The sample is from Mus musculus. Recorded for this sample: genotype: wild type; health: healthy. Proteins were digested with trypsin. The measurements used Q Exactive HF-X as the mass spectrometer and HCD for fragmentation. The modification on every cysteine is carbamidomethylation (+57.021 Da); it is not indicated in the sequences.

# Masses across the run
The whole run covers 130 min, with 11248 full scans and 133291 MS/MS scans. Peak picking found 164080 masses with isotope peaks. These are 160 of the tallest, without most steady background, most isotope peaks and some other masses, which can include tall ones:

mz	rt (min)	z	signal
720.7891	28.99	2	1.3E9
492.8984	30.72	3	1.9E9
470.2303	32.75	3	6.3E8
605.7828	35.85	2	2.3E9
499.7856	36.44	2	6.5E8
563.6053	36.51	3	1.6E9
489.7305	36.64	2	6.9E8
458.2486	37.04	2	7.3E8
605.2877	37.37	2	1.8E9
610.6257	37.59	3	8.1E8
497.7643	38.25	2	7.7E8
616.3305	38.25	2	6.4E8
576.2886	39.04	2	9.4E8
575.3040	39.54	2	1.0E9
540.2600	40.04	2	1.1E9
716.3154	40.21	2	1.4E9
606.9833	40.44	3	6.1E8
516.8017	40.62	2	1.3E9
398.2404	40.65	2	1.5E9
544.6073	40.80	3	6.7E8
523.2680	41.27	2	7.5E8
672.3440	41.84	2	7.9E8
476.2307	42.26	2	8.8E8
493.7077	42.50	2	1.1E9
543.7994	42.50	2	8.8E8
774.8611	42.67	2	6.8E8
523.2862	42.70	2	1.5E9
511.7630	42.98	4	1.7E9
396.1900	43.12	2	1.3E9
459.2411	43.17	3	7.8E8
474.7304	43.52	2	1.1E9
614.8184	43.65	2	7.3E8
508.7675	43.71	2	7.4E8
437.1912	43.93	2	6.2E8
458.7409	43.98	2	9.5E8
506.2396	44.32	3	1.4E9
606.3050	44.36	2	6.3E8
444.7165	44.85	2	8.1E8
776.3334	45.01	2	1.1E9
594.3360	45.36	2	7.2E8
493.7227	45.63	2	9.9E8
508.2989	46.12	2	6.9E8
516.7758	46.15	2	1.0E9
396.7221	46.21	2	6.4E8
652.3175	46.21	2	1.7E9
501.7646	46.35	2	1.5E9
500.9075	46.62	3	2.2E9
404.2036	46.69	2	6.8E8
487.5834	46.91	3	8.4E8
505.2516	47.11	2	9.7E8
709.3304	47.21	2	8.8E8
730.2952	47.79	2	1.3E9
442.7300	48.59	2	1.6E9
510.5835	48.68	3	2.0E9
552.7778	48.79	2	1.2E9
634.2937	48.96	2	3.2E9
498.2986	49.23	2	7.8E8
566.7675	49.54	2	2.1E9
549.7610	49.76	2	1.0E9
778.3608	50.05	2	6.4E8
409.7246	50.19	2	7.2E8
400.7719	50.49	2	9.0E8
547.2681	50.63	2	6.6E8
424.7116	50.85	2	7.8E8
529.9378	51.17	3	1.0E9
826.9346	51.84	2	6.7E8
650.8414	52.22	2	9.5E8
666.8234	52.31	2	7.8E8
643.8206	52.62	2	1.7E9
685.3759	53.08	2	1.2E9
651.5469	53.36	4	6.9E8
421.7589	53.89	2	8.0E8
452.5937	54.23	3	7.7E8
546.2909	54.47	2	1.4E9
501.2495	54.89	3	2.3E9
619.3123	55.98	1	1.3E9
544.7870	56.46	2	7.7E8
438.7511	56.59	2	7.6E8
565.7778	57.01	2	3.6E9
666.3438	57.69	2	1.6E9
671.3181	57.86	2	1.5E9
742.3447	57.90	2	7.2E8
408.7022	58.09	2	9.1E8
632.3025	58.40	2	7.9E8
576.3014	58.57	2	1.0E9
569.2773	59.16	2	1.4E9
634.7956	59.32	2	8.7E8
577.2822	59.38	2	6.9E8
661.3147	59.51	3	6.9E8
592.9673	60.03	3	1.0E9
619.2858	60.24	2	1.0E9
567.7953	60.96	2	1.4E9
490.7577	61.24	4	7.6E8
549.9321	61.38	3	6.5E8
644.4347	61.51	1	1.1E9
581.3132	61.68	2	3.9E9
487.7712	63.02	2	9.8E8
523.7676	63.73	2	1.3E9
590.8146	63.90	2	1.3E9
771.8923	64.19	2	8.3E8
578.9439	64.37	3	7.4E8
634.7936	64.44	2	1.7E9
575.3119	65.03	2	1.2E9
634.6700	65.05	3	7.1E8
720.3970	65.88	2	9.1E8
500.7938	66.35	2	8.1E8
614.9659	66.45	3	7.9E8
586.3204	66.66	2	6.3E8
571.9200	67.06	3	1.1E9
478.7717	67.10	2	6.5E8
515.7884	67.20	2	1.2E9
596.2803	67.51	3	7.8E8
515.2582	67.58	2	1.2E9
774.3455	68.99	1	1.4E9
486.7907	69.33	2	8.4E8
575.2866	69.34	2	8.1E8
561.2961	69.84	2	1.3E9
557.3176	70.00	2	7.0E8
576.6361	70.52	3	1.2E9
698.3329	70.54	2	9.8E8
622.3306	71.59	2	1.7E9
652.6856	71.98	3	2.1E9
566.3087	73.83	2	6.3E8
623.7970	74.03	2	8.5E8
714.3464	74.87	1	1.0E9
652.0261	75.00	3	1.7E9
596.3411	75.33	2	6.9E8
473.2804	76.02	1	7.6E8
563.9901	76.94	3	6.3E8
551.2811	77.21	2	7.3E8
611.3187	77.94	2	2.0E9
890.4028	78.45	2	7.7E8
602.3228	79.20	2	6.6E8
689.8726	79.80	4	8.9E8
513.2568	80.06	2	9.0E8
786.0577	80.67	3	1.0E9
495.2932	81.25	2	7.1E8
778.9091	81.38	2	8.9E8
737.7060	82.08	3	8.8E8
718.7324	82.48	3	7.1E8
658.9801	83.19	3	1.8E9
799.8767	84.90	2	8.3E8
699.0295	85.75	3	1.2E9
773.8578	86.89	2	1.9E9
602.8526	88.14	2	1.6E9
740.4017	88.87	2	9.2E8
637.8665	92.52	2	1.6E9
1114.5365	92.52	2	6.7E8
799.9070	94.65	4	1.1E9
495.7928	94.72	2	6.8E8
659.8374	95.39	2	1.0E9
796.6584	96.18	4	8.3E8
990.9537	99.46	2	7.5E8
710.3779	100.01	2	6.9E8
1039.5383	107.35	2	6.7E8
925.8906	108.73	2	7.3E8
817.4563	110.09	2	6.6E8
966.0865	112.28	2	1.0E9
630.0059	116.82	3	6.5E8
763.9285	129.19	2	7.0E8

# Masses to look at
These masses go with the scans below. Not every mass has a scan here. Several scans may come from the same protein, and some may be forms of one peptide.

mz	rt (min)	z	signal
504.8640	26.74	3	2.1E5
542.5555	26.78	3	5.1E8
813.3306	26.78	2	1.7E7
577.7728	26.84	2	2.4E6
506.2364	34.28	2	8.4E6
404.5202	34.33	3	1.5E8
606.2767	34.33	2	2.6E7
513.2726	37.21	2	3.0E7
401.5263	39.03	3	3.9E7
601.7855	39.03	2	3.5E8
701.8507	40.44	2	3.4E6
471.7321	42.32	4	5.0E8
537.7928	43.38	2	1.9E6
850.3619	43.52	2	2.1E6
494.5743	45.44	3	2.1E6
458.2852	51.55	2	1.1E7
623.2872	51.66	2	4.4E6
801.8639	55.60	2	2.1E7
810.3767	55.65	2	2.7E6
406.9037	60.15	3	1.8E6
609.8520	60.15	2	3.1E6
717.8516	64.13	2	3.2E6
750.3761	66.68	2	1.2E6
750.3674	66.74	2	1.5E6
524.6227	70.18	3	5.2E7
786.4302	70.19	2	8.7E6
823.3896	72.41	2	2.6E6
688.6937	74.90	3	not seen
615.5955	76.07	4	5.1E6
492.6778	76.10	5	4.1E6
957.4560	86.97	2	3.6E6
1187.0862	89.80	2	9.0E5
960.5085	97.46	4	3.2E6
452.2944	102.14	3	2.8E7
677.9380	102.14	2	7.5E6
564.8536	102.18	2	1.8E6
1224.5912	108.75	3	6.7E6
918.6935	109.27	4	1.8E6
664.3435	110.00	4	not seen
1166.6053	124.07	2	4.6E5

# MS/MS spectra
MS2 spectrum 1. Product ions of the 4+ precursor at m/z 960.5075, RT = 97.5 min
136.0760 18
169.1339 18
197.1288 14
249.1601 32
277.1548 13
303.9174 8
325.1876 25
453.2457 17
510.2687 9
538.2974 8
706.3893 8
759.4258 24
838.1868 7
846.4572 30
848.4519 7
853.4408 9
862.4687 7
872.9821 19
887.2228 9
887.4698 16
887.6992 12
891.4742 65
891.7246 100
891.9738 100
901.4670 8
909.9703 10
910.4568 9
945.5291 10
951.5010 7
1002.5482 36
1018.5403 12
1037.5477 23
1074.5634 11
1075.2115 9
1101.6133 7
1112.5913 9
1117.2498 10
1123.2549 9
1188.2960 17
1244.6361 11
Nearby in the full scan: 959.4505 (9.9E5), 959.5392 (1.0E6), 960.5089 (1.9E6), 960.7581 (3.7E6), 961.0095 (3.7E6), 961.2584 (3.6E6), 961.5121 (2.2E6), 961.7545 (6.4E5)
Rank 1: YIPVQQGPVGVNVTYGGDHIPKSPFSVGVSPSLDLSK (probable)
From: Filamin-A (Flna, Q8BTM8)
Peak annotations: immonium Y 136.0760 | a2 249.1601 | b2 277.1548 | PVQ internal 325.1876 | PVQQ internal 453.2457 | PVQQG internal 510.2687 | y7 759.4258 | y8 846.4572 | y17++ 872.9821 | y35++++ 891.4742 | y35++++ 13C 891.7246 | y35++++ 13C2 891.9738 | y9 945.5291 | y10 1002.5482 | y30+++ 1018.5403 | y31+++ 1037.5477 | y11 1101.6133 | y22++ 1112.5913 | y35+++ 1188.2960 | y24++ 1244.6361

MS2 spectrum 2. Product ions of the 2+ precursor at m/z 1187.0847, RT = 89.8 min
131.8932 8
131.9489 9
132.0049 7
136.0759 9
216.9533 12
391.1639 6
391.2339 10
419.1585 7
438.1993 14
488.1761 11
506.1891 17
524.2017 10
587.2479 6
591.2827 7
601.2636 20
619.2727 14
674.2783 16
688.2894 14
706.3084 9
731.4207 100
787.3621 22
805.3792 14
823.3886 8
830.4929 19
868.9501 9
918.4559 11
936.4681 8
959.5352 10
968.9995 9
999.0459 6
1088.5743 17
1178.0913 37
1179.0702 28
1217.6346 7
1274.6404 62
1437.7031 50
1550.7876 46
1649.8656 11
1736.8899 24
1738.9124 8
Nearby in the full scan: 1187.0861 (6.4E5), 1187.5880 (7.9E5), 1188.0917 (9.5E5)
Rank 1: EGSYSISVLYGEEEVPRSPFK (confident)
From: Filamin-A (Flna, Q8BTM8)
Peak annotations: immonium Y 136.0759 | y3 391.2339 | b4-H2O 419.1585 | b5-H2O 506.1891 | b5 524.2017 | b6-H2O 619.2727 | b7-H2O 706.3084 | y6 731.4207 | b8-H2O 805.3792 | b8 823.3886 | y7 830.4929 | y15++ 868.9501 | b9-H2O 918.4559 | b9 936.4681 | y8 959.5352 | y17++ 968.9995 | y9 1088.5743 | prec-H2O++ 1178.0913 | y10 1217.6346 | y11 1274.6404 | y12 1437.7031 | y13 1550.7876 | y14 1649.8656 | y15 1736.8899

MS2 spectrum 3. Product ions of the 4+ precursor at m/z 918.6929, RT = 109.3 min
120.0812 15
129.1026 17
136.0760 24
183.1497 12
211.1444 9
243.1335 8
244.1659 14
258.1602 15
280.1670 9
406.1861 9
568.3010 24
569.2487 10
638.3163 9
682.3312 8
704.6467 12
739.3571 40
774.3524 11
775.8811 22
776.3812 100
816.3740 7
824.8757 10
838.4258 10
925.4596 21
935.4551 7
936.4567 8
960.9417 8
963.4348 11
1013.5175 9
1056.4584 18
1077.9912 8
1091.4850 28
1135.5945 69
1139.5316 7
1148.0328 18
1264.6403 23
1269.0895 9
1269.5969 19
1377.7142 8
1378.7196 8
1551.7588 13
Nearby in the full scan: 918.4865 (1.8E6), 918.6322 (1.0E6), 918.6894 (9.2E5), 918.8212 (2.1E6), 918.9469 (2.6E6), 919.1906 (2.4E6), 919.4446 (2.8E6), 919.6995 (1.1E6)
Rank 1: HNADFCYKLPDSVTFEEGALIEPLSVGIYACR (probable)
From: Sorbitol dehydrogenase (Sord, Q64442)
Peak annotations: immonium F 120.0812 | immonium Y 136.0760 | LP-CO internal 183.1497 | LP internal 211.1444 | IE internal 243.1335 | y3 406.1861 | y10++ 568.3010 | y4 569.2487 | y5 682.3312 | y6 739.3571 | b13++ 774.3524 | b14-NH3++ 816.3740 | b14++ 824.8757 | y7 838.4258 | y8 925.4596 | b19++ 1091.4850 | y10 1135.5945 | b20++ 1148.0328 | y11 1264.6403 | b22++ 1269.0895 | b22++ 13C 1269.5969 | y12 1377.7142 | y12 13C 1378.7196

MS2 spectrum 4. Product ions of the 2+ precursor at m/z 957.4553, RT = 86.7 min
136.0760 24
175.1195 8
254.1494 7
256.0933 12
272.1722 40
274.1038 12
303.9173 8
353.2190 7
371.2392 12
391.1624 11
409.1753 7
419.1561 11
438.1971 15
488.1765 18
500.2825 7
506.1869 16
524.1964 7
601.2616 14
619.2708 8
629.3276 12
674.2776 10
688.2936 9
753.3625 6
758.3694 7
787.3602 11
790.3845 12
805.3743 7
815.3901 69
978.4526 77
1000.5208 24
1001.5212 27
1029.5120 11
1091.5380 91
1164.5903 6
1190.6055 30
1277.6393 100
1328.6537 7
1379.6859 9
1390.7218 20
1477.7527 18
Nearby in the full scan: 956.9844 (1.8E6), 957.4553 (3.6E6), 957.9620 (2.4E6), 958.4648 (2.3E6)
Relative to scan 2, this peptide measures about 459.26 Da lighter. The peaks in common include that scan's b5. Shifted by that mass: that scan's y7 to 371.2392 (y3 here), y8 to 500.2825 (y4 here), y9 to 629.3276 (y5 here), y10 to 758.3694 (y6 here), y11 to 815.3901 (y7 here).
Rank 1: EGSYSISVLYGEEEVPR (probable)
From: Filamin-A (Flna, Q8BTM8)
Peak annotations: immonium Y 136.0760 | y1 175.1195 | b3-H2O 256.0933 | y2 272.1722 | b3 274.1038 | y3 371.2392 | b4-H2O 419.1561 | y4 500.2825 | b5-H2O 506.1869 | b5 524.1964 | b6-H2O 619.2708 | y5 629.3276 | y6 758.3694 | b8-H2O 805.3743 | y7 815.3901 | y8 978.4526 | y9 1091.5380 | y10 1190.6055 | y11 1277.6393 | y12 1390.7218 | y13 1477.7527

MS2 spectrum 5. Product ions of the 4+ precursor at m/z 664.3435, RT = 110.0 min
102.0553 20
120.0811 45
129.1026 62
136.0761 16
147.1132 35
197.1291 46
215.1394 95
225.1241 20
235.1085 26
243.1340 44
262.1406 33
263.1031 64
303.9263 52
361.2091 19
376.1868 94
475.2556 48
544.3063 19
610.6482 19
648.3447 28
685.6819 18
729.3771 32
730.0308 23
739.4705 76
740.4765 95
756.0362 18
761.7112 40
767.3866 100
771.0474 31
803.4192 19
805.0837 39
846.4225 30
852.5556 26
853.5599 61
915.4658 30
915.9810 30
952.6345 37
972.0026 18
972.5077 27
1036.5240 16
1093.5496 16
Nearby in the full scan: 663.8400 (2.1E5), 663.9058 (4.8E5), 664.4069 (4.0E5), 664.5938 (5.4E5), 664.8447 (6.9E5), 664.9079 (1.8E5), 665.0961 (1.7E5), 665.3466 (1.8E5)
Rank 1: unknown

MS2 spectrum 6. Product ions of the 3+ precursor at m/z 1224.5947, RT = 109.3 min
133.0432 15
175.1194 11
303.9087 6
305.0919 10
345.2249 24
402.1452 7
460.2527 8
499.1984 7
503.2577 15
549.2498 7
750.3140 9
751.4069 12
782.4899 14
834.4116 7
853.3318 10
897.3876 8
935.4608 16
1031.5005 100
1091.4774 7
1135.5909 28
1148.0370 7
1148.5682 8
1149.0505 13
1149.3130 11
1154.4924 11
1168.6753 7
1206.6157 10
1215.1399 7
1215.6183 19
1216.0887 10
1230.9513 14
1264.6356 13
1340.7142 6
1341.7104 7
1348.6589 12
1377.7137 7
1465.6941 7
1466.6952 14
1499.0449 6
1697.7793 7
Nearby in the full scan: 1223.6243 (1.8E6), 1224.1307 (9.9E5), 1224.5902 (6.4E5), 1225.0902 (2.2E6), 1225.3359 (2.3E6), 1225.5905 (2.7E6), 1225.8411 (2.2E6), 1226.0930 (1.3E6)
The same neutral mass as scan 3, at another charge and at about the same time. The peaks in common include scan 3's b19++, b20++, y10, y11 and y12.
Rank 1: HNADFCYKLPDSVTFEEGALIEPLSVGIYACR (possible)
From: Sorbitol dehydrogenase (Sord, Q64442), if the peptide is right
Peak annotations: immonium C(cam) 133.0432 | y1 175.1194 | b19++ 1091.4774 | y10 1135.5909 | b20++ 1148.0370 | y11 1264.6356 | y12 1377.7137

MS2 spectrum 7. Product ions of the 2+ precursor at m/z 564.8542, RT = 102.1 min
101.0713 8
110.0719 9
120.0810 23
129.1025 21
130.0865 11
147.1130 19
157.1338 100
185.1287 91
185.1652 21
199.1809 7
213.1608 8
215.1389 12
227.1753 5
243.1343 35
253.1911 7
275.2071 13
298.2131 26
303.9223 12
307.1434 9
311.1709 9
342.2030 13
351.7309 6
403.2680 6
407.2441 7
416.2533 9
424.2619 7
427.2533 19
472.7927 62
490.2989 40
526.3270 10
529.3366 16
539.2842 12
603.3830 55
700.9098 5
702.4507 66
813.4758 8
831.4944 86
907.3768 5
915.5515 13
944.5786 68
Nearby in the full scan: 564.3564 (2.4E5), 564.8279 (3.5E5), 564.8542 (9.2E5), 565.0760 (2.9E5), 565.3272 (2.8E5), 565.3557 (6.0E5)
Rank 1: ALLEVLSQKK (confident)
From: Filamin-A (Flna, Q8BTM8)
Peak annotations: immonium Q 101.0713 | y1-H2O 129.1025 | y1-NH3 130.0865 | y1 147.1130 | a2 157.1338 | b2 185.1287 | VL-CO internal 185.1652 | LL-CO internal 199.1809 | VL internal 213.1608 | LE-CO internal 215.1389 | LL internal 227.1753 | LE internal 243.1343 | y2 275.2071 | b3 298.2131 | LEV internal 342.2030 | y6++ 351.7309 | y3 403.2680 | y7-H2O++ 407.2441 | y7++ 416.2533 | b4 427.2533 | y8++ 472.7927 | y4 490.2989 | b5 526.3270 | y9++ 529.3366 | y5 603.3830 | y6 702.4507 | y7 831.4944 | y8 944.5786

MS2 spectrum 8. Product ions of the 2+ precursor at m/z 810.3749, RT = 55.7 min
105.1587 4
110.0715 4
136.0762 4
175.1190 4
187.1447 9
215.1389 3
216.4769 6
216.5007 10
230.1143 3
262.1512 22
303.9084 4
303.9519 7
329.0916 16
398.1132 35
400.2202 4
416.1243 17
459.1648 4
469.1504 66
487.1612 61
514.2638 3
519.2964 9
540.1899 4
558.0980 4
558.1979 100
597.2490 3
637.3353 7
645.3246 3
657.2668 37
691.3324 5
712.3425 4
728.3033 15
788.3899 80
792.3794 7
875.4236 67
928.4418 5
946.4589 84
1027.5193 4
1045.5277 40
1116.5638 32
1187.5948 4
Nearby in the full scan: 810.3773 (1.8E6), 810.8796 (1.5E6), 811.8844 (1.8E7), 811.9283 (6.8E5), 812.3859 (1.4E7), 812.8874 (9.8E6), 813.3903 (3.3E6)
Rank 1: CGQSAAVASPGGSIDSR (confident)
From: Filamin-A (Flna, Q8BTM8)
Peak annotations: y1 175.1190 | SAA internal 230.1143 | y2 262.1512 | b3-NH3 329.0916 | b4-NH3 416.1243 | b5-NH3 487.1612 | y11-H2O++ 514.2638 | b6-NH3 558.1979 | b7-NH3 657.2668 | y7 691.3324 | b8-NH3 728.3033 | y8 788.3899 | y9 875.4236 | y10-H2O 928.4418 | y10 946.4589 | y11-H2O 1027.5193 | y11 1045.5277 | y12 1116.5638 | y13 1187.5948

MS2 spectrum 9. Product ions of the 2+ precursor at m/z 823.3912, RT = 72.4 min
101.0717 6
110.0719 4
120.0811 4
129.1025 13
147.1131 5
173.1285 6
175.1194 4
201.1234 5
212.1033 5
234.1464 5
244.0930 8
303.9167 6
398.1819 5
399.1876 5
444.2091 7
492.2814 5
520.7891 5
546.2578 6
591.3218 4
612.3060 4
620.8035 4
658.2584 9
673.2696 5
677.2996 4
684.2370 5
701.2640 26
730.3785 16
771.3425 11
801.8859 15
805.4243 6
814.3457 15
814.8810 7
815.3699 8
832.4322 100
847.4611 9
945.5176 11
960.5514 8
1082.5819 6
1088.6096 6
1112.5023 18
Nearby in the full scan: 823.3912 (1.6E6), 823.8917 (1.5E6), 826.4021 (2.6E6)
Rank 1: (carb)-YNDQHIPGSPFTAR (unlikely)
From: Filamin-A (Flna, Q8BTM8), if the peptide is right
Peak annotations: immonium Q 101.0717 | immonium H 110.0719 | immonium F 120.0811 | y1 175.1194 | DQ internal 244.0930 | y5 591.3218 | a5 673.2696 | b5-NH3 684.2370 | b5 701.2640 | b6 814.3457 | prec-NH3++ 814.8810 | y8 832.4322 | y9 945.5176 | y10 1082.5819

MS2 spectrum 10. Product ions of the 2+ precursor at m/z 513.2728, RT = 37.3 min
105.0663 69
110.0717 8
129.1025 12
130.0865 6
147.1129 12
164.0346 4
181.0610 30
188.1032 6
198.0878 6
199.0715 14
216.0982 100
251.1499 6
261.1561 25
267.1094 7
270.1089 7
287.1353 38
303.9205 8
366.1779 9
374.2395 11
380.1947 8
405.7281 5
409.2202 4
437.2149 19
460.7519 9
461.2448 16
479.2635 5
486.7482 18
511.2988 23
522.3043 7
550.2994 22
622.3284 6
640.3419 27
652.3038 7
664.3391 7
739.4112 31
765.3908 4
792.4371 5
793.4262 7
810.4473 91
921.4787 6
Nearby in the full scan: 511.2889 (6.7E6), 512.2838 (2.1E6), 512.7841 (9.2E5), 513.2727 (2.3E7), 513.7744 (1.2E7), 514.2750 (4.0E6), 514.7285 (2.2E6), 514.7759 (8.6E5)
Rank 1: EGVHAGTINK (probable)
From: a variant or close relative of Profilin-2 (Pfn2, Q9JJV2)
Peak annotations: immonium H 110.0717 | y1-H2O 129.1025 | y1-NH3 130.0865 | y1 147.1129 | y2 261.1561 | y3 374.2395 | b7 652.3038 | b8 765.3908

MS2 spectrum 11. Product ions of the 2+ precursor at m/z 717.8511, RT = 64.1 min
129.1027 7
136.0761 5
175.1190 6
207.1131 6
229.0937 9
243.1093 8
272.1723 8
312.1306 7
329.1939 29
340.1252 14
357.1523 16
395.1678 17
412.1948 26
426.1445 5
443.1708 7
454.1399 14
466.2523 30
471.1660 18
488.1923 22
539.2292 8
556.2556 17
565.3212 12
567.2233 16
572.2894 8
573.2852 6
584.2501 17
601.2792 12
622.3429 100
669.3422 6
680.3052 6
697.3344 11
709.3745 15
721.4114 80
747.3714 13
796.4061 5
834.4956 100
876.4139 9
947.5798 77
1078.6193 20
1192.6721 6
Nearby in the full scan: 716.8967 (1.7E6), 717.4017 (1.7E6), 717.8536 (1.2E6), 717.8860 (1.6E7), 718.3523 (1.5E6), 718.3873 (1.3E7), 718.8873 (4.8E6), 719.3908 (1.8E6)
Rank 1: AYGPGIEPTGN(deam)MVK (possible)
From: Filamin-A (Flna, Q8BTM8), if the peptide is right
Peak annotations: y1-H2O 129.1027 | immonium Y 136.0761 | a2 207.1131 | y11++ 572.2894 | y7 747.3714 | y8 876.4139

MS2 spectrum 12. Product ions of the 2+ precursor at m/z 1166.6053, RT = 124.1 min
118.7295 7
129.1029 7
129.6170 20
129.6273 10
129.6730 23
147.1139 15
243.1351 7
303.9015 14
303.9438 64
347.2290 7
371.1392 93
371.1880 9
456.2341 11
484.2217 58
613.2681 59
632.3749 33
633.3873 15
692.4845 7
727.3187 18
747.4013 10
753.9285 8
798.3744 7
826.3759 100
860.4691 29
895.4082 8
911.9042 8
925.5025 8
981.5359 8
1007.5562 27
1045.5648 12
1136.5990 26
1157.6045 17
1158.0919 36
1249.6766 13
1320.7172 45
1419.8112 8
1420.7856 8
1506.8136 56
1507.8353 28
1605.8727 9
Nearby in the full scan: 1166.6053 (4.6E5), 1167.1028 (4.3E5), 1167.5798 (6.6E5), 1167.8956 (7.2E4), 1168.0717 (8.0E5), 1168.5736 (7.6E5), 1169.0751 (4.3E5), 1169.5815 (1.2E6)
Rank 1: (pyro)-QMQLENVSVALEFLDRESIK (probable)
From: Filamin-A (Flna, Q8BTM8)
Peak annotations: y1-H2O 129.1029 | y1 147.1139 | LE internal 243.1351 | y3 347.2290 | b3 371.1392 | b4 484.2217 | b5 613.2681 | y5 632.3749 | b6 727.3187 | y6 747.4013 | b7 826.3759 | y7 860.4691 | b8-H2O 895.4082 | y17++ 981.5359 | y8 1007.5562 | y18++ 1045.5648 | y9 1136.5990 | prec-H2O++ 1157.6045 | prec-NH3++ 1158.0919 | y10 1249.6766 | y11 1320.7172 | y12 1419.8112 | y13 1506.8136 | y14 1605.8727

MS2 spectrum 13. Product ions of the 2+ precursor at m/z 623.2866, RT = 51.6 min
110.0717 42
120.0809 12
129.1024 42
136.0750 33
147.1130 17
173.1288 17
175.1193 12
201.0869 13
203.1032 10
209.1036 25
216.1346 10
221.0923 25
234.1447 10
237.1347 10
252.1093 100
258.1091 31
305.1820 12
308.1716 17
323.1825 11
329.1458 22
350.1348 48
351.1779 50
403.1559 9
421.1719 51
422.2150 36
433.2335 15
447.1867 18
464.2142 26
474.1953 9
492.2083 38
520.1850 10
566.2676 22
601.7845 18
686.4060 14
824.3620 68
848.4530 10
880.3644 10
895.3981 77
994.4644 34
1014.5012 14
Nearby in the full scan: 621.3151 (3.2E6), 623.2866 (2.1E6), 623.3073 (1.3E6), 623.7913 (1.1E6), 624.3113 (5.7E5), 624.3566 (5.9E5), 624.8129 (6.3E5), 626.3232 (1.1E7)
Rank 1: (carb)-AHVAPCFDASK (probable)
From: Filamin-A (Flna, Q8BTM8)
Peak annotations: immonium H 110.0717 | immonium F 120.0809 | y1-H2O 129.1024 | y1 147.1130 | y2-H2O 216.1346 | y2 234.1447 | HV internal 237.1347 | b2 252.1093 | y3 305.1820 | HVA internal 308.1716 | a3 323.1825 | b3 351.1779 | FDAS internal 421.1719 | b4 422.2150 | PCFD internal 520.1850 | y10++ 566.2676 | y7 824.3620 | y8 895.3981 | y9 994.4644

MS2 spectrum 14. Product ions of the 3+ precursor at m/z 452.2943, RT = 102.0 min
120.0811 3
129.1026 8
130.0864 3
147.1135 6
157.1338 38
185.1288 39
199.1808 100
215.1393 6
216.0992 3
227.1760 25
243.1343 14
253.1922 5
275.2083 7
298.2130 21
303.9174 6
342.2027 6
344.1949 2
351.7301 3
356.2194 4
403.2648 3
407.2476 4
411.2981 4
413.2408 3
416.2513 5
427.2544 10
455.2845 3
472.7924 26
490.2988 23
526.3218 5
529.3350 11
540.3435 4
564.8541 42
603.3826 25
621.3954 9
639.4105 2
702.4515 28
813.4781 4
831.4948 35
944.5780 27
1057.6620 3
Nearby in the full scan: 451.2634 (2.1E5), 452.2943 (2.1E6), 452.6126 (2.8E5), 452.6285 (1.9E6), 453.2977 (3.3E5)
Against scan 7, this peptide measures about 226.17 Da heavier. The peaks in common include that scan's y5, y6, y6++, y7, y7++, y8, y8++ and y9++. Shifted by that mass: scan 7's b2 to 411.2981 (b4 here).
Rank 1: LIALLEVLSQKK (confident)
From: Filamin-A (Flna, Q8BTM8)
Peak annotations: y1-H2O 129.1026 | y1-NH3 130.0864 | y1 147.1135 | IA-CO internal 157.1338 | IA internal 185.1288 | a2 199.1808 | LE-CO internal 215.1393 | SQ internal 216.0992 | b2 227.1760 | LE internal 243.1343 | y2 275.2083 | b3 298.2130 | LEV internal 342.2027 | SQK internal 344.1949 | y6++ 351.7301 | LLE internal 356.2194 | y3 403.2648 | y7-H2O++ 407.2476 | b4 411.2981 | y7++ 416.2513 | ALLE internal 427.2544 | LLEV internal 455.2845 | y8++ 472.7924 | y4 490.2988 | y9++ 529.3350 | y10++ 564.8541 | y5 603.3826 | y11++ 621.3954 | y6 702.4515 | y7-H2O 813.4781 | y7 831.4948 | y8 944.5780 | y9 1057.6620

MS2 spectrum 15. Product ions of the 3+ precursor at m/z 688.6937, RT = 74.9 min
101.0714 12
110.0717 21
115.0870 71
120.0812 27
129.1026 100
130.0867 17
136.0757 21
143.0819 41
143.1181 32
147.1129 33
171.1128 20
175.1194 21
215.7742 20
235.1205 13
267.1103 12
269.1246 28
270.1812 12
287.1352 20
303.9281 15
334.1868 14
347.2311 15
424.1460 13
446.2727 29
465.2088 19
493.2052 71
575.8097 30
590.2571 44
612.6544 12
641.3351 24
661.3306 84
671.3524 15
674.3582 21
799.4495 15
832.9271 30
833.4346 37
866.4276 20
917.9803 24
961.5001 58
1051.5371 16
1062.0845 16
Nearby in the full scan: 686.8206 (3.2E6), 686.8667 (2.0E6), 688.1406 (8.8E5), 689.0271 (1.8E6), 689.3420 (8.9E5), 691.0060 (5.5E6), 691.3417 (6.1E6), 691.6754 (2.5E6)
Rank 1: (carb)-VSGLGDKVDVGKDQEFTVK (probable)
From: Filamin-A (Flna, Q8BTM8)
Peak annotations: immonium Q 101.0714 | a1 115.0870 | immonium F 120.0812 | y1-H2O 129.1026 | y1-NH3 130.0867 | b1 143.0819 | y1 147.1129 | b3-H2O 269.1246 | b3 287.1352 | y3 347.2311 | y10++ 575.8097 | y18+++ 641.3351 | y15++ 832.9271 | y15++ 13C 833.4346 | y7 866.4276 | y17++ 917.9803 | y18++ 961.5001 | y9 1051.5371

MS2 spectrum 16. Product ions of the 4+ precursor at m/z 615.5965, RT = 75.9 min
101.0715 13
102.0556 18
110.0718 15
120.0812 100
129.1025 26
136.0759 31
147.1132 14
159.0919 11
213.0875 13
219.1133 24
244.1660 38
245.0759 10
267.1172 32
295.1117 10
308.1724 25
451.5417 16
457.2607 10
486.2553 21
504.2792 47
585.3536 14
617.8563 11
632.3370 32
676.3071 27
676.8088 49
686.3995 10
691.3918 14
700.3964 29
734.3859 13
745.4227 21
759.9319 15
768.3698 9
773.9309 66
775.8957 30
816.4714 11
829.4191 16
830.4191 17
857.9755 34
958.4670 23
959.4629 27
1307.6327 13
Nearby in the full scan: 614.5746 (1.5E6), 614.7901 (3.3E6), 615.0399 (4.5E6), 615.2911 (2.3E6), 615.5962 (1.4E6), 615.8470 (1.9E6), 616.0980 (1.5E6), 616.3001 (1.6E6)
Rank 1: IGHPKPALLHSTFFPALQGAQTK (probable)
From: Tryptophan--tRNA ligase, cytoplasmic (Wars1, P32921)
Peak annotations: immonium Q 101.0715 | immonium H 110.0718 | immonium F 120.0812 | y1-H2O 129.1025 | y1 147.1132 | b3 308.1724 | y9++ 457.2607 | y5 504.2792 | b12-H2O++ 617.8563 | y6 632.3370 | b13-H2O++ 691.3918 | b13++ 700.3964 | y7 745.4227 | b14++ 773.9309 | b16++ 857.9755

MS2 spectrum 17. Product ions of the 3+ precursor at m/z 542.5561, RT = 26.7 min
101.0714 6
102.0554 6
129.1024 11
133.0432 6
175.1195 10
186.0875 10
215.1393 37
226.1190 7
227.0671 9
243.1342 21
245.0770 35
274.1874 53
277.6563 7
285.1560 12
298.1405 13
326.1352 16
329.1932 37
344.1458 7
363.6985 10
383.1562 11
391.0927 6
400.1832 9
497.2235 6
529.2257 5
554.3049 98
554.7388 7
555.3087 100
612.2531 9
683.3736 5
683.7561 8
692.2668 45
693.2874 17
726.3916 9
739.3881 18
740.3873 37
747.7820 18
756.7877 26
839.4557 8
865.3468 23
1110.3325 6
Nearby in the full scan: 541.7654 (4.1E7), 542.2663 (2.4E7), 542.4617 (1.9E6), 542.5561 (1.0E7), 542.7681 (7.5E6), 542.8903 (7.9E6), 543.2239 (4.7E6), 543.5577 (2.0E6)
Rank 1: IECDDKGDGSCDVR (confident)
From: Filamin-A (Flna, Q8BTM8) (or a close relative)
Peak annotations: immonium E 102.0554 | immonium C(cam) 133.0432 | y1 175.1195 | a2 215.1393 | b2 243.1342 | y2 274.1874 | CDD internal 391.0927 | y9++ 497.2235 | y10++ 554.7388 | y11++ 612.2531 | y12-NH3++ 683.7561 | y12++ 692.2668 | y13-H2O++ 747.7820 | y13++ 756.7877 | y8 865.3468
Likely interfering peptide: EDVGQPQPGR (2+, m/z 541.77): b2 245.0770 | y3 329.1932 | b3 344.1458 | b5 529.2257 | y5 554.3049 | y7 739.3881

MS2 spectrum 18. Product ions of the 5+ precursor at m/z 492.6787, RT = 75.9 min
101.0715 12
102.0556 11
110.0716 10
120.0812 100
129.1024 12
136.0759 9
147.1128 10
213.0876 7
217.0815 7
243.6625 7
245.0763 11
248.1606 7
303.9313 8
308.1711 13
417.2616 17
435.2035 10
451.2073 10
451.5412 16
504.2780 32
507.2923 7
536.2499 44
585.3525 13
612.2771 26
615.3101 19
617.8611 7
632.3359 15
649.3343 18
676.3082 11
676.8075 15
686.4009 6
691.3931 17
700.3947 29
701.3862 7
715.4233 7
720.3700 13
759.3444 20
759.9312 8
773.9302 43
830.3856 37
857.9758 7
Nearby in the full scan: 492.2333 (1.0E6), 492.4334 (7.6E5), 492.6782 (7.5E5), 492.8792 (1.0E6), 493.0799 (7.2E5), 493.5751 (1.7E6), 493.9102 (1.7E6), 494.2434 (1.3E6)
The same neutral mass as scan 16, in a different charge state and at about the same time. The peaks in common include scan 16's b3, b13++, b14++, b16++, y1, y5 and y6.
Rank 1: IGHPKPALLHSTFFPALQGAQTK (probable)
From: Tryptophan--tRNA ligase, cytoplasmic (Wars1, P32921)
Peak annotations: immonium Q 101.0715 | immonium H 110.0716 | immonium F 120.0812 | y1-H2O 129.1024 | y1 147.1128 | y2 248.1606 | b3 308.1711 | y5 504.2780 | y6-NH3 615.3101 | b12-H2O++ 617.8611 | y6 632.3359 | b13-H2O++ 691.3931 | b13++ 700.3947 | b14++ 773.9302 | b16++ 857.9758
Likely interfering peptide: REYYFAITMER (3+, m/z 493.57): y3 435.2035 | y4 536.2499 | b4 612.2771 | y5 649.3343 | y6 720.3700 | b5 759.3444 | b6 830.3856

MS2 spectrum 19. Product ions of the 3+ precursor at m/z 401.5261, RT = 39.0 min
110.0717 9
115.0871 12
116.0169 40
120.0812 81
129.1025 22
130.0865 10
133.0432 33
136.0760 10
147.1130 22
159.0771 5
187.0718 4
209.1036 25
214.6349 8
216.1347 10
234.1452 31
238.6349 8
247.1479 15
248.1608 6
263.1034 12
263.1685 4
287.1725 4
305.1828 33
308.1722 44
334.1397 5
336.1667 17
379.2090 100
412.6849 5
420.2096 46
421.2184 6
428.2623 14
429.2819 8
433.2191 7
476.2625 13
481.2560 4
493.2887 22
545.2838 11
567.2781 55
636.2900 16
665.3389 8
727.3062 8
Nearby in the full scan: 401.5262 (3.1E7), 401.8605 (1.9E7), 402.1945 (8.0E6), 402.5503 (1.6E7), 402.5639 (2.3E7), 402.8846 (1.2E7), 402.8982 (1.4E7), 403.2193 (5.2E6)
Relative to scan 13, this peptide measures about 43.00 Da lighter. Recurring here: scan 13's y1, y2 and y3. Moved by the same mass: that scan's b2 to 209.1036, b3 to 308.1722, b4 to 379.2090.
Rank 1: AHVAPCFDASK (confident)
From: Filamin-A (Flna, Q8BTM8)
Peak annotations: immonium H 110.0717 | immonium F 120.0812 | y1-H2O 129.1025 | y1-NH3 130.0865 | immonium C(cam) 133.0432 | y1 147.1130 | AS internal 159.0771 | DA internal 187.0718 | b2 209.1036 | y2-H2O 216.1347 | y2 234.1452 | b5++ 238.6349 | FD internal 263.1034 | y3-H2O 287.1725 | y3 305.1828 | b3 308.1722 | FDA internal 334.1397 | b4 379.2090 | y7++ 412.6849 | y4 420.2096 | b5 476.2625 | y5 567.2781 | b6 636.2900 | y6 727.3062

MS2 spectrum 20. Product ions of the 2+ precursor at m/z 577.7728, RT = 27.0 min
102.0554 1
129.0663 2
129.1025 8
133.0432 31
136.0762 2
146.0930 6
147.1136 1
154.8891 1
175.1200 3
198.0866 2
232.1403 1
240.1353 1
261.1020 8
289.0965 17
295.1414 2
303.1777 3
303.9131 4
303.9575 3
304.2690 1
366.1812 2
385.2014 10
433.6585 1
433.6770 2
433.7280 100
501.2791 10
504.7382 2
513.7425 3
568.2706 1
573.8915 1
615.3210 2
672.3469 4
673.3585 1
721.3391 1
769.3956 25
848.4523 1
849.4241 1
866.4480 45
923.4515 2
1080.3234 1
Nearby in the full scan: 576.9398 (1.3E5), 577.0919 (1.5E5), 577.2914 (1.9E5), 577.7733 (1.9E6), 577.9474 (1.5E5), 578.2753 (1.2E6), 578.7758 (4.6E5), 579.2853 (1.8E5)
Rank 1: AGCPPGNPTAGR (confident)
From: Tryptophan--tRNA ligase, cytoplasmic (Wars1, P32921)
Peak annotations: b2 129.0663 | immonium C(cam) 133.0432 | y1 175.1200 | y2 232.1403 | a3 261.1020 | b3 289.0965 | y3 303.1777 | y8++ 385.2014 | y9++ 433.7280 | y5 501.2791 | y10-H2O++ 504.7382 | y10++ 513.7425 | y6 615.3210 | y7 672.3469 | y8 769.3956 | y9-NH3 849.4241 | y9 866.4480

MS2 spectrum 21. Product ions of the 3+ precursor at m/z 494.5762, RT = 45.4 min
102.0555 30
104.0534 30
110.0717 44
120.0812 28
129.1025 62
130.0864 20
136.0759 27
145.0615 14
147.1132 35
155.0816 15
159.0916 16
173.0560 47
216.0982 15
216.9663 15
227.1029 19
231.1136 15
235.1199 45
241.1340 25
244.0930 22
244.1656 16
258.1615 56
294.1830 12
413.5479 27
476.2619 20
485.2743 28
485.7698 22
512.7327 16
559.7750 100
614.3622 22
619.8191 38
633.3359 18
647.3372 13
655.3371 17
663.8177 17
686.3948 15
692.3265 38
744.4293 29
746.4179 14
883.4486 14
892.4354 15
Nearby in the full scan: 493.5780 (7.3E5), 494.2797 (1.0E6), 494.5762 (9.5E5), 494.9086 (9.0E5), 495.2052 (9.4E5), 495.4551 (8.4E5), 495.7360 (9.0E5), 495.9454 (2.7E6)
Rank 1: (carb)-EAPQDFHPDRVK (possible)
From: Filamin-A (Flna, Q8BTM8), if the peptide is right
Peak annotations: immonium E 102.0555 | immonium H 110.0717 | immonium F 120.0812 | y1-H2O 129.1025 | y1-NH3 130.0864 | a1 145.0615 | y1 147.1132 | b1 173.0560 | a2 216.0982 | b2 244.0930 | y10+++ 413.5479 | y5 614.3622 | y10++ 619.8191 | y11++ 655.3371

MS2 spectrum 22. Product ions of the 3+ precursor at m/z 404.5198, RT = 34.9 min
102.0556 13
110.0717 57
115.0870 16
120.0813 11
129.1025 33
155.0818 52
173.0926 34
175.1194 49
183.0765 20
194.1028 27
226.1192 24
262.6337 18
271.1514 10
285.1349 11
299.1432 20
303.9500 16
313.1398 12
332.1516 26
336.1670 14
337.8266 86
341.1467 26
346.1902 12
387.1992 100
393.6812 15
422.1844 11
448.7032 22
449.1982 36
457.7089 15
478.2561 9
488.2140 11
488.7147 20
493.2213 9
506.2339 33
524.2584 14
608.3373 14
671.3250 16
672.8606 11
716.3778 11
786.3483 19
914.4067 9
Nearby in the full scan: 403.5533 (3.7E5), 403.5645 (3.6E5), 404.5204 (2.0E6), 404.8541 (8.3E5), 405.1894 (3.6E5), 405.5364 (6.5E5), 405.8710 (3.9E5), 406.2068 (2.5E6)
Rank 1: EAPQDFHPDR (confident)
From: Filamin-A (Flna, Q8BTM8)
Peak annotations: a1 102.0556 | immonium H 110.0717 | immonium F 120.0813 | a2 173.0926 | y1 175.1194 | b2-H2O 183.0765 | y3++ 194.1028 | PQ internal 226.1192 | y4++ 262.6337 | FH internal 285.1349 | y5++ 336.1670 | y8+++ 337.8266 | PQD internal 341.1467 | y3 387.1992 | y6++ 393.6812 | y7-H2O++ 448.7032 | y7-NH3++ 449.1982 | y7++ 457.7089 | PQDF internal 488.2140 | y8++ 506.2339 | y4 524.2584 | y5 671.3250 | y6 786.3483 | y7 914.4067

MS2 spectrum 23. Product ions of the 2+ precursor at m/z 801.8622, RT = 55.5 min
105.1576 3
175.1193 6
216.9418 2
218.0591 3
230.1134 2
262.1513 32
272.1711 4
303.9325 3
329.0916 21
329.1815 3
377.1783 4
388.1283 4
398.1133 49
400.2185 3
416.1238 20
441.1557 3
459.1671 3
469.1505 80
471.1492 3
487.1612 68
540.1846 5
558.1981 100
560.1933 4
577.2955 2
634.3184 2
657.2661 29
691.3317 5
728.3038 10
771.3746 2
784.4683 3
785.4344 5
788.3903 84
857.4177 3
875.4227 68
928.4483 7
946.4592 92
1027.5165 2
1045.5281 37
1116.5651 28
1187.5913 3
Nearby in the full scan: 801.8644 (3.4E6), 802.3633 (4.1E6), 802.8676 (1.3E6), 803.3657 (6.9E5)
Relative to scan 8, the neutral mass is about 17.03 Da lighter. Recurring here: that scan's y1, y2, y7, y8, y9, y10, y11 and y12.
Rank 1: CGQ(-nh3)SAAVASPGGSIDSR (likely)
From: Filamin-A (Flna, Q8BTM8), if the peptide is right
Peak annotations: y1 175.1193 | b2 218.0591 | SAA internal 230.1134 | y2 262.1513 | b3 329.0916 | SAAV internal 329.1815 | y3 377.1783 | a4 388.1283 | b4-H2O 398.1133 | b4 416.1238 | a5 459.1671 | b5-H2O 469.1505 | b5 487.1612 | b6-H2O 540.1846 | b6 558.1981 | y5 577.2955 | y6 634.3184 | b7 657.2661 | y7 691.3317 | b8 728.3038 | y8 788.3903 | y9-H2O 857.4177 | y9 875.4227 | y10-H2O 928.4483 | y10 946.4592 | y11-H2O 1027.5165 | y11 1045.5281 | y12 1116.5651

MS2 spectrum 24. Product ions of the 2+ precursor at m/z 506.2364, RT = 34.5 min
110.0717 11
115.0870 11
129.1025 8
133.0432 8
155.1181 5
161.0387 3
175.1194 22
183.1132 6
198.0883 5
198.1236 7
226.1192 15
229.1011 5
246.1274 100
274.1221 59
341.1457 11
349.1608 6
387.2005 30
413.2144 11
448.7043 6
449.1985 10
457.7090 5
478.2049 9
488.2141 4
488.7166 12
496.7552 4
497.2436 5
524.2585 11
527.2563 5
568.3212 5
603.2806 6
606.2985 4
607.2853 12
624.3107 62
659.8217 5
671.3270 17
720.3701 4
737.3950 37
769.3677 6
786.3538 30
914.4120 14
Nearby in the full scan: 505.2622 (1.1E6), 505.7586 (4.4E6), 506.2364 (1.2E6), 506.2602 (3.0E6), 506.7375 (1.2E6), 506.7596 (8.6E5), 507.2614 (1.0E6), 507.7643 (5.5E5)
Relative to scan 22, this peptide measures about 200.08 Da lighter. The peaks in common include that scan's y1, y3, y4, y5, y6, y7 and y7++.
Rank 1: PQDFHPDR (confident)
From: Filamin-A (Flna, Q8BTM8)
Peak annotations: immonium H 110.0717 | y1 175.1194 | a2 198.1236 | b2 226.1192 | b3 341.1457 | y3 387.2005 | y7-H2O++ 448.7043 | y7-NH3++ 449.1985 | y7++ 457.7090 | b4 488.2141 | y4 524.2585 | y5 671.3270 | y6 786.3538 | y7 914.4120

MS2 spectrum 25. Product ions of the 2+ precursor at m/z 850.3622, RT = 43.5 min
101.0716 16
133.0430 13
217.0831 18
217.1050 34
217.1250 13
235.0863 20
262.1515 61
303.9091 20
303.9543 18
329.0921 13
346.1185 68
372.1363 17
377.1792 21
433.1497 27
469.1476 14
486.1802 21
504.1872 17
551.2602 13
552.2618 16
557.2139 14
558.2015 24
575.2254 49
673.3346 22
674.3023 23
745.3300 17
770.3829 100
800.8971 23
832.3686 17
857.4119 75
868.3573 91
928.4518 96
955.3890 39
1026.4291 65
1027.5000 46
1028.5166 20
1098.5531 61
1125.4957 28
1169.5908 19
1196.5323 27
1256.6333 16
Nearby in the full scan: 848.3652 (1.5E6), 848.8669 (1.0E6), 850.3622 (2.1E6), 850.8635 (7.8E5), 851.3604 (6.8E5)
Compared with scan 8, the neutral mass is about 79.97 Da heavier. The peaks in common include scan 8's y2. Moved by the same mass: that scan's y8 to 868.3573, y9 to 955.3890, y10 to 1026.4291, y11 to 1125.4957, y12 to 1196.5323.
Rank 1: CGQSAAVASPGGS(ph)IDSR (probable)
From: Filamin-A (Flna, Q8BTM8)
Peak annotations: immonium Q 101.0716 | a1 133.0430 | y2 262.1515 | b3-NH3 329.0921 | b3 346.1185 | y3 377.1792 | b4 433.1497 | b5-H2O 486.1802 | b5 504.1872 | b6-H2O 557.2139 | b6-NH3 558.2015 | b6 575.2254 | b8 745.3300 | y8-H3PO4 770.3829 | b9 832.3686 | y9-H3PO4 857.4119 | y8 868.3573 | y10-H3PO4 928.4518 | y9 955.3890 | y10 1026.4291 | y12-H3PO4 1098.5531 | y11 1125.4957 | y13-H3PO4 1169.5908 | y12 1196.5323 | y14-H3PO4 1256.6333

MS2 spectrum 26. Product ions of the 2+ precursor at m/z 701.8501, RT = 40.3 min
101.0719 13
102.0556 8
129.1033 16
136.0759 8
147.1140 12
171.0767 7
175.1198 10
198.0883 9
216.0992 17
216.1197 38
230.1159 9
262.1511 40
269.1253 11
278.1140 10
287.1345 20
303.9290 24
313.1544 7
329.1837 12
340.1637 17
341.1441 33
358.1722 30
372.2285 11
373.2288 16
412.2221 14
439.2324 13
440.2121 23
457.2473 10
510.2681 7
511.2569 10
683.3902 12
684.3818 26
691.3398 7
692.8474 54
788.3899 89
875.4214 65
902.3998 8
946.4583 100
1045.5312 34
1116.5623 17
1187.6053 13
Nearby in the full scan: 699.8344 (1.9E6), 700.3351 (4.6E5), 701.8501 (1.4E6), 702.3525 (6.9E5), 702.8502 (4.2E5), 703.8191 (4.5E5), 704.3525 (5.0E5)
Against scan 8, the neutral mass is about 217.05 Da lighter. The peaks in common include scan 8's y2, y7, y8, y9, y10, y11, y12 and y13.
Rank 1: QSAAVASPGGSIDSR (confident)
From: Filamin-A (Flna, Q8BTM8)
Peak annotations: a1 101.0719 | y1 175.1198 | b2-H2O 198.0883 | b2 216.0992 | SAA internal 230.1159 | y2 262.1511 | b3-H2O 269.1253 | b3 287.1345 | SAAV internal 329.1837 | b4-H2O 340.1637 | b4-NH3 341.1441 | b4 358.1722 | PGGSI internal 412.2221 | b5-H2O 439.2324 | b5-NH3 440.2121 | b5 457.2473 | b6-H2O 510.2681 | b6-NH3 511.2569 | y7 691.3398 | prec-H2O++ 692.8474 | y8 788.3899 | y9 875.4214 | y10 946.4583 | y11 1045.5312 | y12 1116.5623 | y13 1187.6053

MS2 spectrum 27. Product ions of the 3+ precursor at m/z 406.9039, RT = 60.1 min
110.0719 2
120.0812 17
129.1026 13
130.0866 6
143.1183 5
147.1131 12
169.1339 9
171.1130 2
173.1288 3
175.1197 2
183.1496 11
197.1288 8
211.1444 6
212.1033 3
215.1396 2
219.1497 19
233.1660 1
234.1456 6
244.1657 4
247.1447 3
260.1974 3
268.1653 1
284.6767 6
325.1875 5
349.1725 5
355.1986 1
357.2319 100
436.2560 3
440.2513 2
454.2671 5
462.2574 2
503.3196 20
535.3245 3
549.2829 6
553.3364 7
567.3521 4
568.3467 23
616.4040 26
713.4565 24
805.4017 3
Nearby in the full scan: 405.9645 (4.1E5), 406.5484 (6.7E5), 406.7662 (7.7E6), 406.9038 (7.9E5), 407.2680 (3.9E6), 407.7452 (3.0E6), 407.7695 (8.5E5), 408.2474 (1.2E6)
Rank 1: ESIKLVSIDSK (probable)
From: Filamin-A (Flna, Q8BTM8) (or a close relative)
Peak annotations: y1-H2O 129.1026 | y1-NH3 130.0866 | y1 147.1131 | y2 234.1456 | y3 349.1725 | b4-H2O 440.2513 | y4 462.2574 | b5-H2O 553.3364
Likely interfering peptide: VPLGSVIK (2+, m/z 406.77): b2 197.1288 | y2 260.1974 | b5 454.2671 | y5 503.3196 | y6 616.4040 | y7 713.4565

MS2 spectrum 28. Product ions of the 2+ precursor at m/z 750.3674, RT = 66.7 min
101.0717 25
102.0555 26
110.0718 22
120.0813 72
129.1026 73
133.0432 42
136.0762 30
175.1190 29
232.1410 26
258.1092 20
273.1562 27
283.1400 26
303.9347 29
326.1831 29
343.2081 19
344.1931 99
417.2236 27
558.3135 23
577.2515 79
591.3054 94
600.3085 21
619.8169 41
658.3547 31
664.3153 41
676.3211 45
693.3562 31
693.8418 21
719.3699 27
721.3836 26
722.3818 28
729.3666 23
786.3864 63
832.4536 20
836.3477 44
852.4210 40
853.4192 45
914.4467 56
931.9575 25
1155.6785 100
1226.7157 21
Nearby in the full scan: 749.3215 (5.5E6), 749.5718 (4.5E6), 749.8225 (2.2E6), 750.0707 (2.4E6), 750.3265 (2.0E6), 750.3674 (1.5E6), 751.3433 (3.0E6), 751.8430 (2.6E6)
Rank 1: (carb)-AFGPGLQGGNAGSPAR (likely)
From: Filamin-A (Flna, Q8BTM8), if the peptide is right
Peak annotations: immonium Q 101.0717 | immonium F 120.0813 | y1 175.1190 | y3-NH3 326.1831 | y3 343.2081 | y13++ 591.3054 | y14++ 619.8169 | y15++ 693.3562 | y8 729.3666 | y9 786.3864 | y10 914.4467

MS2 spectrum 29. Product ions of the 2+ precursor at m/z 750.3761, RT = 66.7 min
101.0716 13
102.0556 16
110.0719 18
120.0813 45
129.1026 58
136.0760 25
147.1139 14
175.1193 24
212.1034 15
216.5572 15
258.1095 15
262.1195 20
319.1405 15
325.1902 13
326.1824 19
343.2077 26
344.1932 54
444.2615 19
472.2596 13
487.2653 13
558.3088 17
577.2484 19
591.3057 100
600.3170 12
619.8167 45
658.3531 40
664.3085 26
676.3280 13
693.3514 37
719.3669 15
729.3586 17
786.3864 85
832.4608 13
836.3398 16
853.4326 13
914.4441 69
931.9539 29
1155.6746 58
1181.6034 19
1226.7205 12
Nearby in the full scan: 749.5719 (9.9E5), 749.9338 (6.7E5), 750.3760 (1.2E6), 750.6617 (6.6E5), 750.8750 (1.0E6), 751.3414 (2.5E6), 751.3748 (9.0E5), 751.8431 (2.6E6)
Rank 1: (carb)-AFGPGLQGGNAGSPAR (likely)
From: Filamin-A (Flna, Q8BTM8), if the peptide is right
Peak annotations: immonium Q 101.0716 | immonium F 120.0813 | y1 175.1193 | GPG internal 212.1034 | b2 262.1195 | b3 319.1405 | GPGL internal 325.1902 | y3-NH3 326.1824 | y3 343.2077 | y5 487.2653 | y13++ 591.3057 | y14++ 619.8167 | y15++ 693.3514 | y8 729.3586 | y9 786.3864 | y10 914.4441 | y13 1181.6034

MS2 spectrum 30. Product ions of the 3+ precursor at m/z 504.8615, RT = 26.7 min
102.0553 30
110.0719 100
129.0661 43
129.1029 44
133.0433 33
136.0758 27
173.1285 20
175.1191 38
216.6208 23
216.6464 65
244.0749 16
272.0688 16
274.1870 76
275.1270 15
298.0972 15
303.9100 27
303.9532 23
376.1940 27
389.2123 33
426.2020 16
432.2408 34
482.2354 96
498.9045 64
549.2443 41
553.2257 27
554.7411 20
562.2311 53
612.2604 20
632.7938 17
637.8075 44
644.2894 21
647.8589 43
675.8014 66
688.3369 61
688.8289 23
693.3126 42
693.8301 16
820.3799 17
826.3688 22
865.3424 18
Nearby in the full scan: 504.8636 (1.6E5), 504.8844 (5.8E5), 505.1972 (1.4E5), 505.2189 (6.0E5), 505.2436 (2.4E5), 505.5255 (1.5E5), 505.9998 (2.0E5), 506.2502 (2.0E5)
Relative to scan 17, the neutral mass is about 113.08 Da lighter. The peaks in common include scan 17's y1, y2, y8, y10++ and y11++.
Rank 1: ECDDKGDGSCDVR (confident)
From: Filamin-A (Flna, Q8BTM8) (or a close relative)
Peak annotations: a1 102.0553 | immonium C(cam) 133.0433 | y1 175.1191 | b2-H2O 272.0688 | y2 274.1870 | y4++ 275.1270 | y3 389.2123 | y4 549.2443 | y10++ 554.7411 | y11++ 612.2604 | y8 865.3424

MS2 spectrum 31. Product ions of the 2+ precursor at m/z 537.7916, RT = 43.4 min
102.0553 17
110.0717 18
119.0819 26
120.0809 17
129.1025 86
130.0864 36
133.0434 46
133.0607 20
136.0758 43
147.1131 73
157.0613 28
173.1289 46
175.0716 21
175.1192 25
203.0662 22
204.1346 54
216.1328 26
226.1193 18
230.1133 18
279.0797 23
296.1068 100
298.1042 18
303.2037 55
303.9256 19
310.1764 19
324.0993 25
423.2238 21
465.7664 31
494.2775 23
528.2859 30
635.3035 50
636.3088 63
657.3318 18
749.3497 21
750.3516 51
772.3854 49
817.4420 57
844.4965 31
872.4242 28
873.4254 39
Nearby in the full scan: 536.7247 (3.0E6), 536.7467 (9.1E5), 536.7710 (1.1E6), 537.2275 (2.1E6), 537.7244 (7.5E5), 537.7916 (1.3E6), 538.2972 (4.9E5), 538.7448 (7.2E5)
Rank 1: SGLGDKVDVGK (confident)
From: Filamin-A (Flna, Q8BTM8)
Peak annotations: y1-H2O 129.1025 | y1-NH3 130.0864 | y1 147.1131 | y2 204.1346 | y3 303.2037 | y9++ 465.7664 | y10++ 494.2775 | b8 772.3854 | y8 817.4420

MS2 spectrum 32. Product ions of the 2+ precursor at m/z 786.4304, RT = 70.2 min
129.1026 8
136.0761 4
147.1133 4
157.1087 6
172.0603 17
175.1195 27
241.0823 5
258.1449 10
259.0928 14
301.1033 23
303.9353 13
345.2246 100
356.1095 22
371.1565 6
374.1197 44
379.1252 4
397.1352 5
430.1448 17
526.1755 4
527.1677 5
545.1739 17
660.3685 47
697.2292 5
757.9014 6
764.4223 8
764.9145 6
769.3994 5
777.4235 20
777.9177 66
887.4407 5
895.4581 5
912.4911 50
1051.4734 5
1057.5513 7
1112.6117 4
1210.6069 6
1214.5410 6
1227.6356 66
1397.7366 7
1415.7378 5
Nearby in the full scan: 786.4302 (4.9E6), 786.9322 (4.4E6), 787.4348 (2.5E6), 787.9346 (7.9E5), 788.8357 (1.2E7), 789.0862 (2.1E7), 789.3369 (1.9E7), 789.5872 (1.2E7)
Rank 1: RIANLQTDLSDGLR (probable)
From: Filamin-A (Flna, Q8BTM8)
Peak annotations: y1-H2O 157.1087 | y1 175.1195 | y3 345.2246 | y6 660.3685 | prec-H2O++ 777.4235 | prec-NH3++ 777.9177 | b8-NH3 895.4581 | b8 912.4911 | b10 1112.6117 | b11-NH3 1210.6069 | b11 1227.6356 | b13 1397.7366 | y13 1415.7378

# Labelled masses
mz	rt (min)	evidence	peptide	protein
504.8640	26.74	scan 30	ECDDKGDGSCDVR	Flna (or a close relative)
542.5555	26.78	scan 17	IECDDKGDGSCDVR	Flna (or a close relative)
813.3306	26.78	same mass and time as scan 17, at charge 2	IECDDKGDGSCDVR	Flna (or a close relative)
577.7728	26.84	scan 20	AGCPPGNPTAGR	Wars1
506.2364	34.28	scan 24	PQDFHPDR	Flna
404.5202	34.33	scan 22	EAPQDFHPDR	Flna
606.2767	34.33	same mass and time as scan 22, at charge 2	EAPQDFHPDR	Flna
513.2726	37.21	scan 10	EGVHAGTINK	a variant or close relative of Pfn2
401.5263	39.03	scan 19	AHVAPCFDASK	Flna
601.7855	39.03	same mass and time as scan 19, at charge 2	AHVAPCFDASK	Flna
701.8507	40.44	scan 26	QSAAVASPGGSIDSR	Flna
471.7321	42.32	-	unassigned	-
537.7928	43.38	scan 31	SGLGDKVDVGK	Flna
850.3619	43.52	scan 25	CGQSAAVASPGGS(ph)IDSR	Flna
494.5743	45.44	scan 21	(carb)-EAPQDFHPDRVK (only a guess)	Flna, if the peptide is right
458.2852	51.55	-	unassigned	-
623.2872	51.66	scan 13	(carb)-AHVAPCFDASK	Flna
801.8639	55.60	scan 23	CGQ(-nh3)SAAVASPGGSIDSR (uncertain)	Flna, if the peptide is right
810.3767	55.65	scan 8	CGQSAAVASPGGSIDSR	Flna
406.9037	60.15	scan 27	ESIKLVSIDSK	Flna (or a close relative)
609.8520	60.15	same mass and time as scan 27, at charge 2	ESIKLVSIDSK	Flna (or a close relative)
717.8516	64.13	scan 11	AYGPGIEPTGN(deam)MVK (only a guess)	Flna, if the peptide is right
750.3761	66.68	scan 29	(carb)-AFGPGLQGGNAGSPAR (uncertain)	Flna, if the peptide is right
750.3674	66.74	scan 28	(carb)-AFGPGLQGGNAGSPAR (uncertain)	Flna, if the peptide is right
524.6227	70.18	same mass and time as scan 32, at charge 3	RIANLQTDLSDGLR	Flna
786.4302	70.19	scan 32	RIANLQTDLSDGLR	Flna
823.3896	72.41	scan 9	(carb)-YNDQHIPGSPFTAR (only a guess)	Flna, if the peptide is right
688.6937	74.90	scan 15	(carb)-VSGLGDKVDVGKDQEFTVK	Flna
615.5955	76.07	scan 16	IGHPKPALLHSTFFPALQGAQTK	Wars1
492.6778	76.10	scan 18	IGHPKPALLHSTFFPALQGAQTK	Wars1
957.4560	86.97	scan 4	EGSYSISVLYGEEEVPR	Flna
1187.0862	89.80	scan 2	EGSYSISVLYGEEEVPRSPFK	Flna
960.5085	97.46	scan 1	YIPVQQGPVGVNVTYGGDHIPKSPFSVGVSPSLDLSK	Flna
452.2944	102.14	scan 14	LIALLEVLSQKK	Flna
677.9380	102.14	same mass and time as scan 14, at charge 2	LIALLEVLSQKK	Flna
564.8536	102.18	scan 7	ALLEVLSQKK	Flna
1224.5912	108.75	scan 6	HNADFCYKLPDSVTFEEGALIEPLSVGIYACR (uncertain)	Sord, if the peptide is right
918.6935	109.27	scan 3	HNADFCYKLPDSVTFEEGALIEPLSVGIYACR	Sord
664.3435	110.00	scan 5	unassigned	-
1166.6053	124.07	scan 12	(pyro)-QMQLENVSVALEFLDRESIK	Flna

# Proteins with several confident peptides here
- Scans 1, 2, 4, 7, 8, 12, 13, 14, 15, 17, 19, 22, 24, 25, 26, 27, 30, 31 and 32: 17 peptides of Filamin-A (Flna, Q8BTM8). These scans cover residues 8-24, 63-88, 101-127, 621-634, 665-674, 937-973, 976-994, 1152-1162 and 1516-1536 of its 2647 residues. 3 of the peptides could also come from a close relative. Scans 9, 11, 21, 23, 28 and 29 may belong here too.
- Scans 16, 18 and 20: 2 peptides of Tryptophan--tRNA ligase, cytoplasmic (Wars1, P32921). These scans cover residues 64-75 and 331-353 of its 481 residues.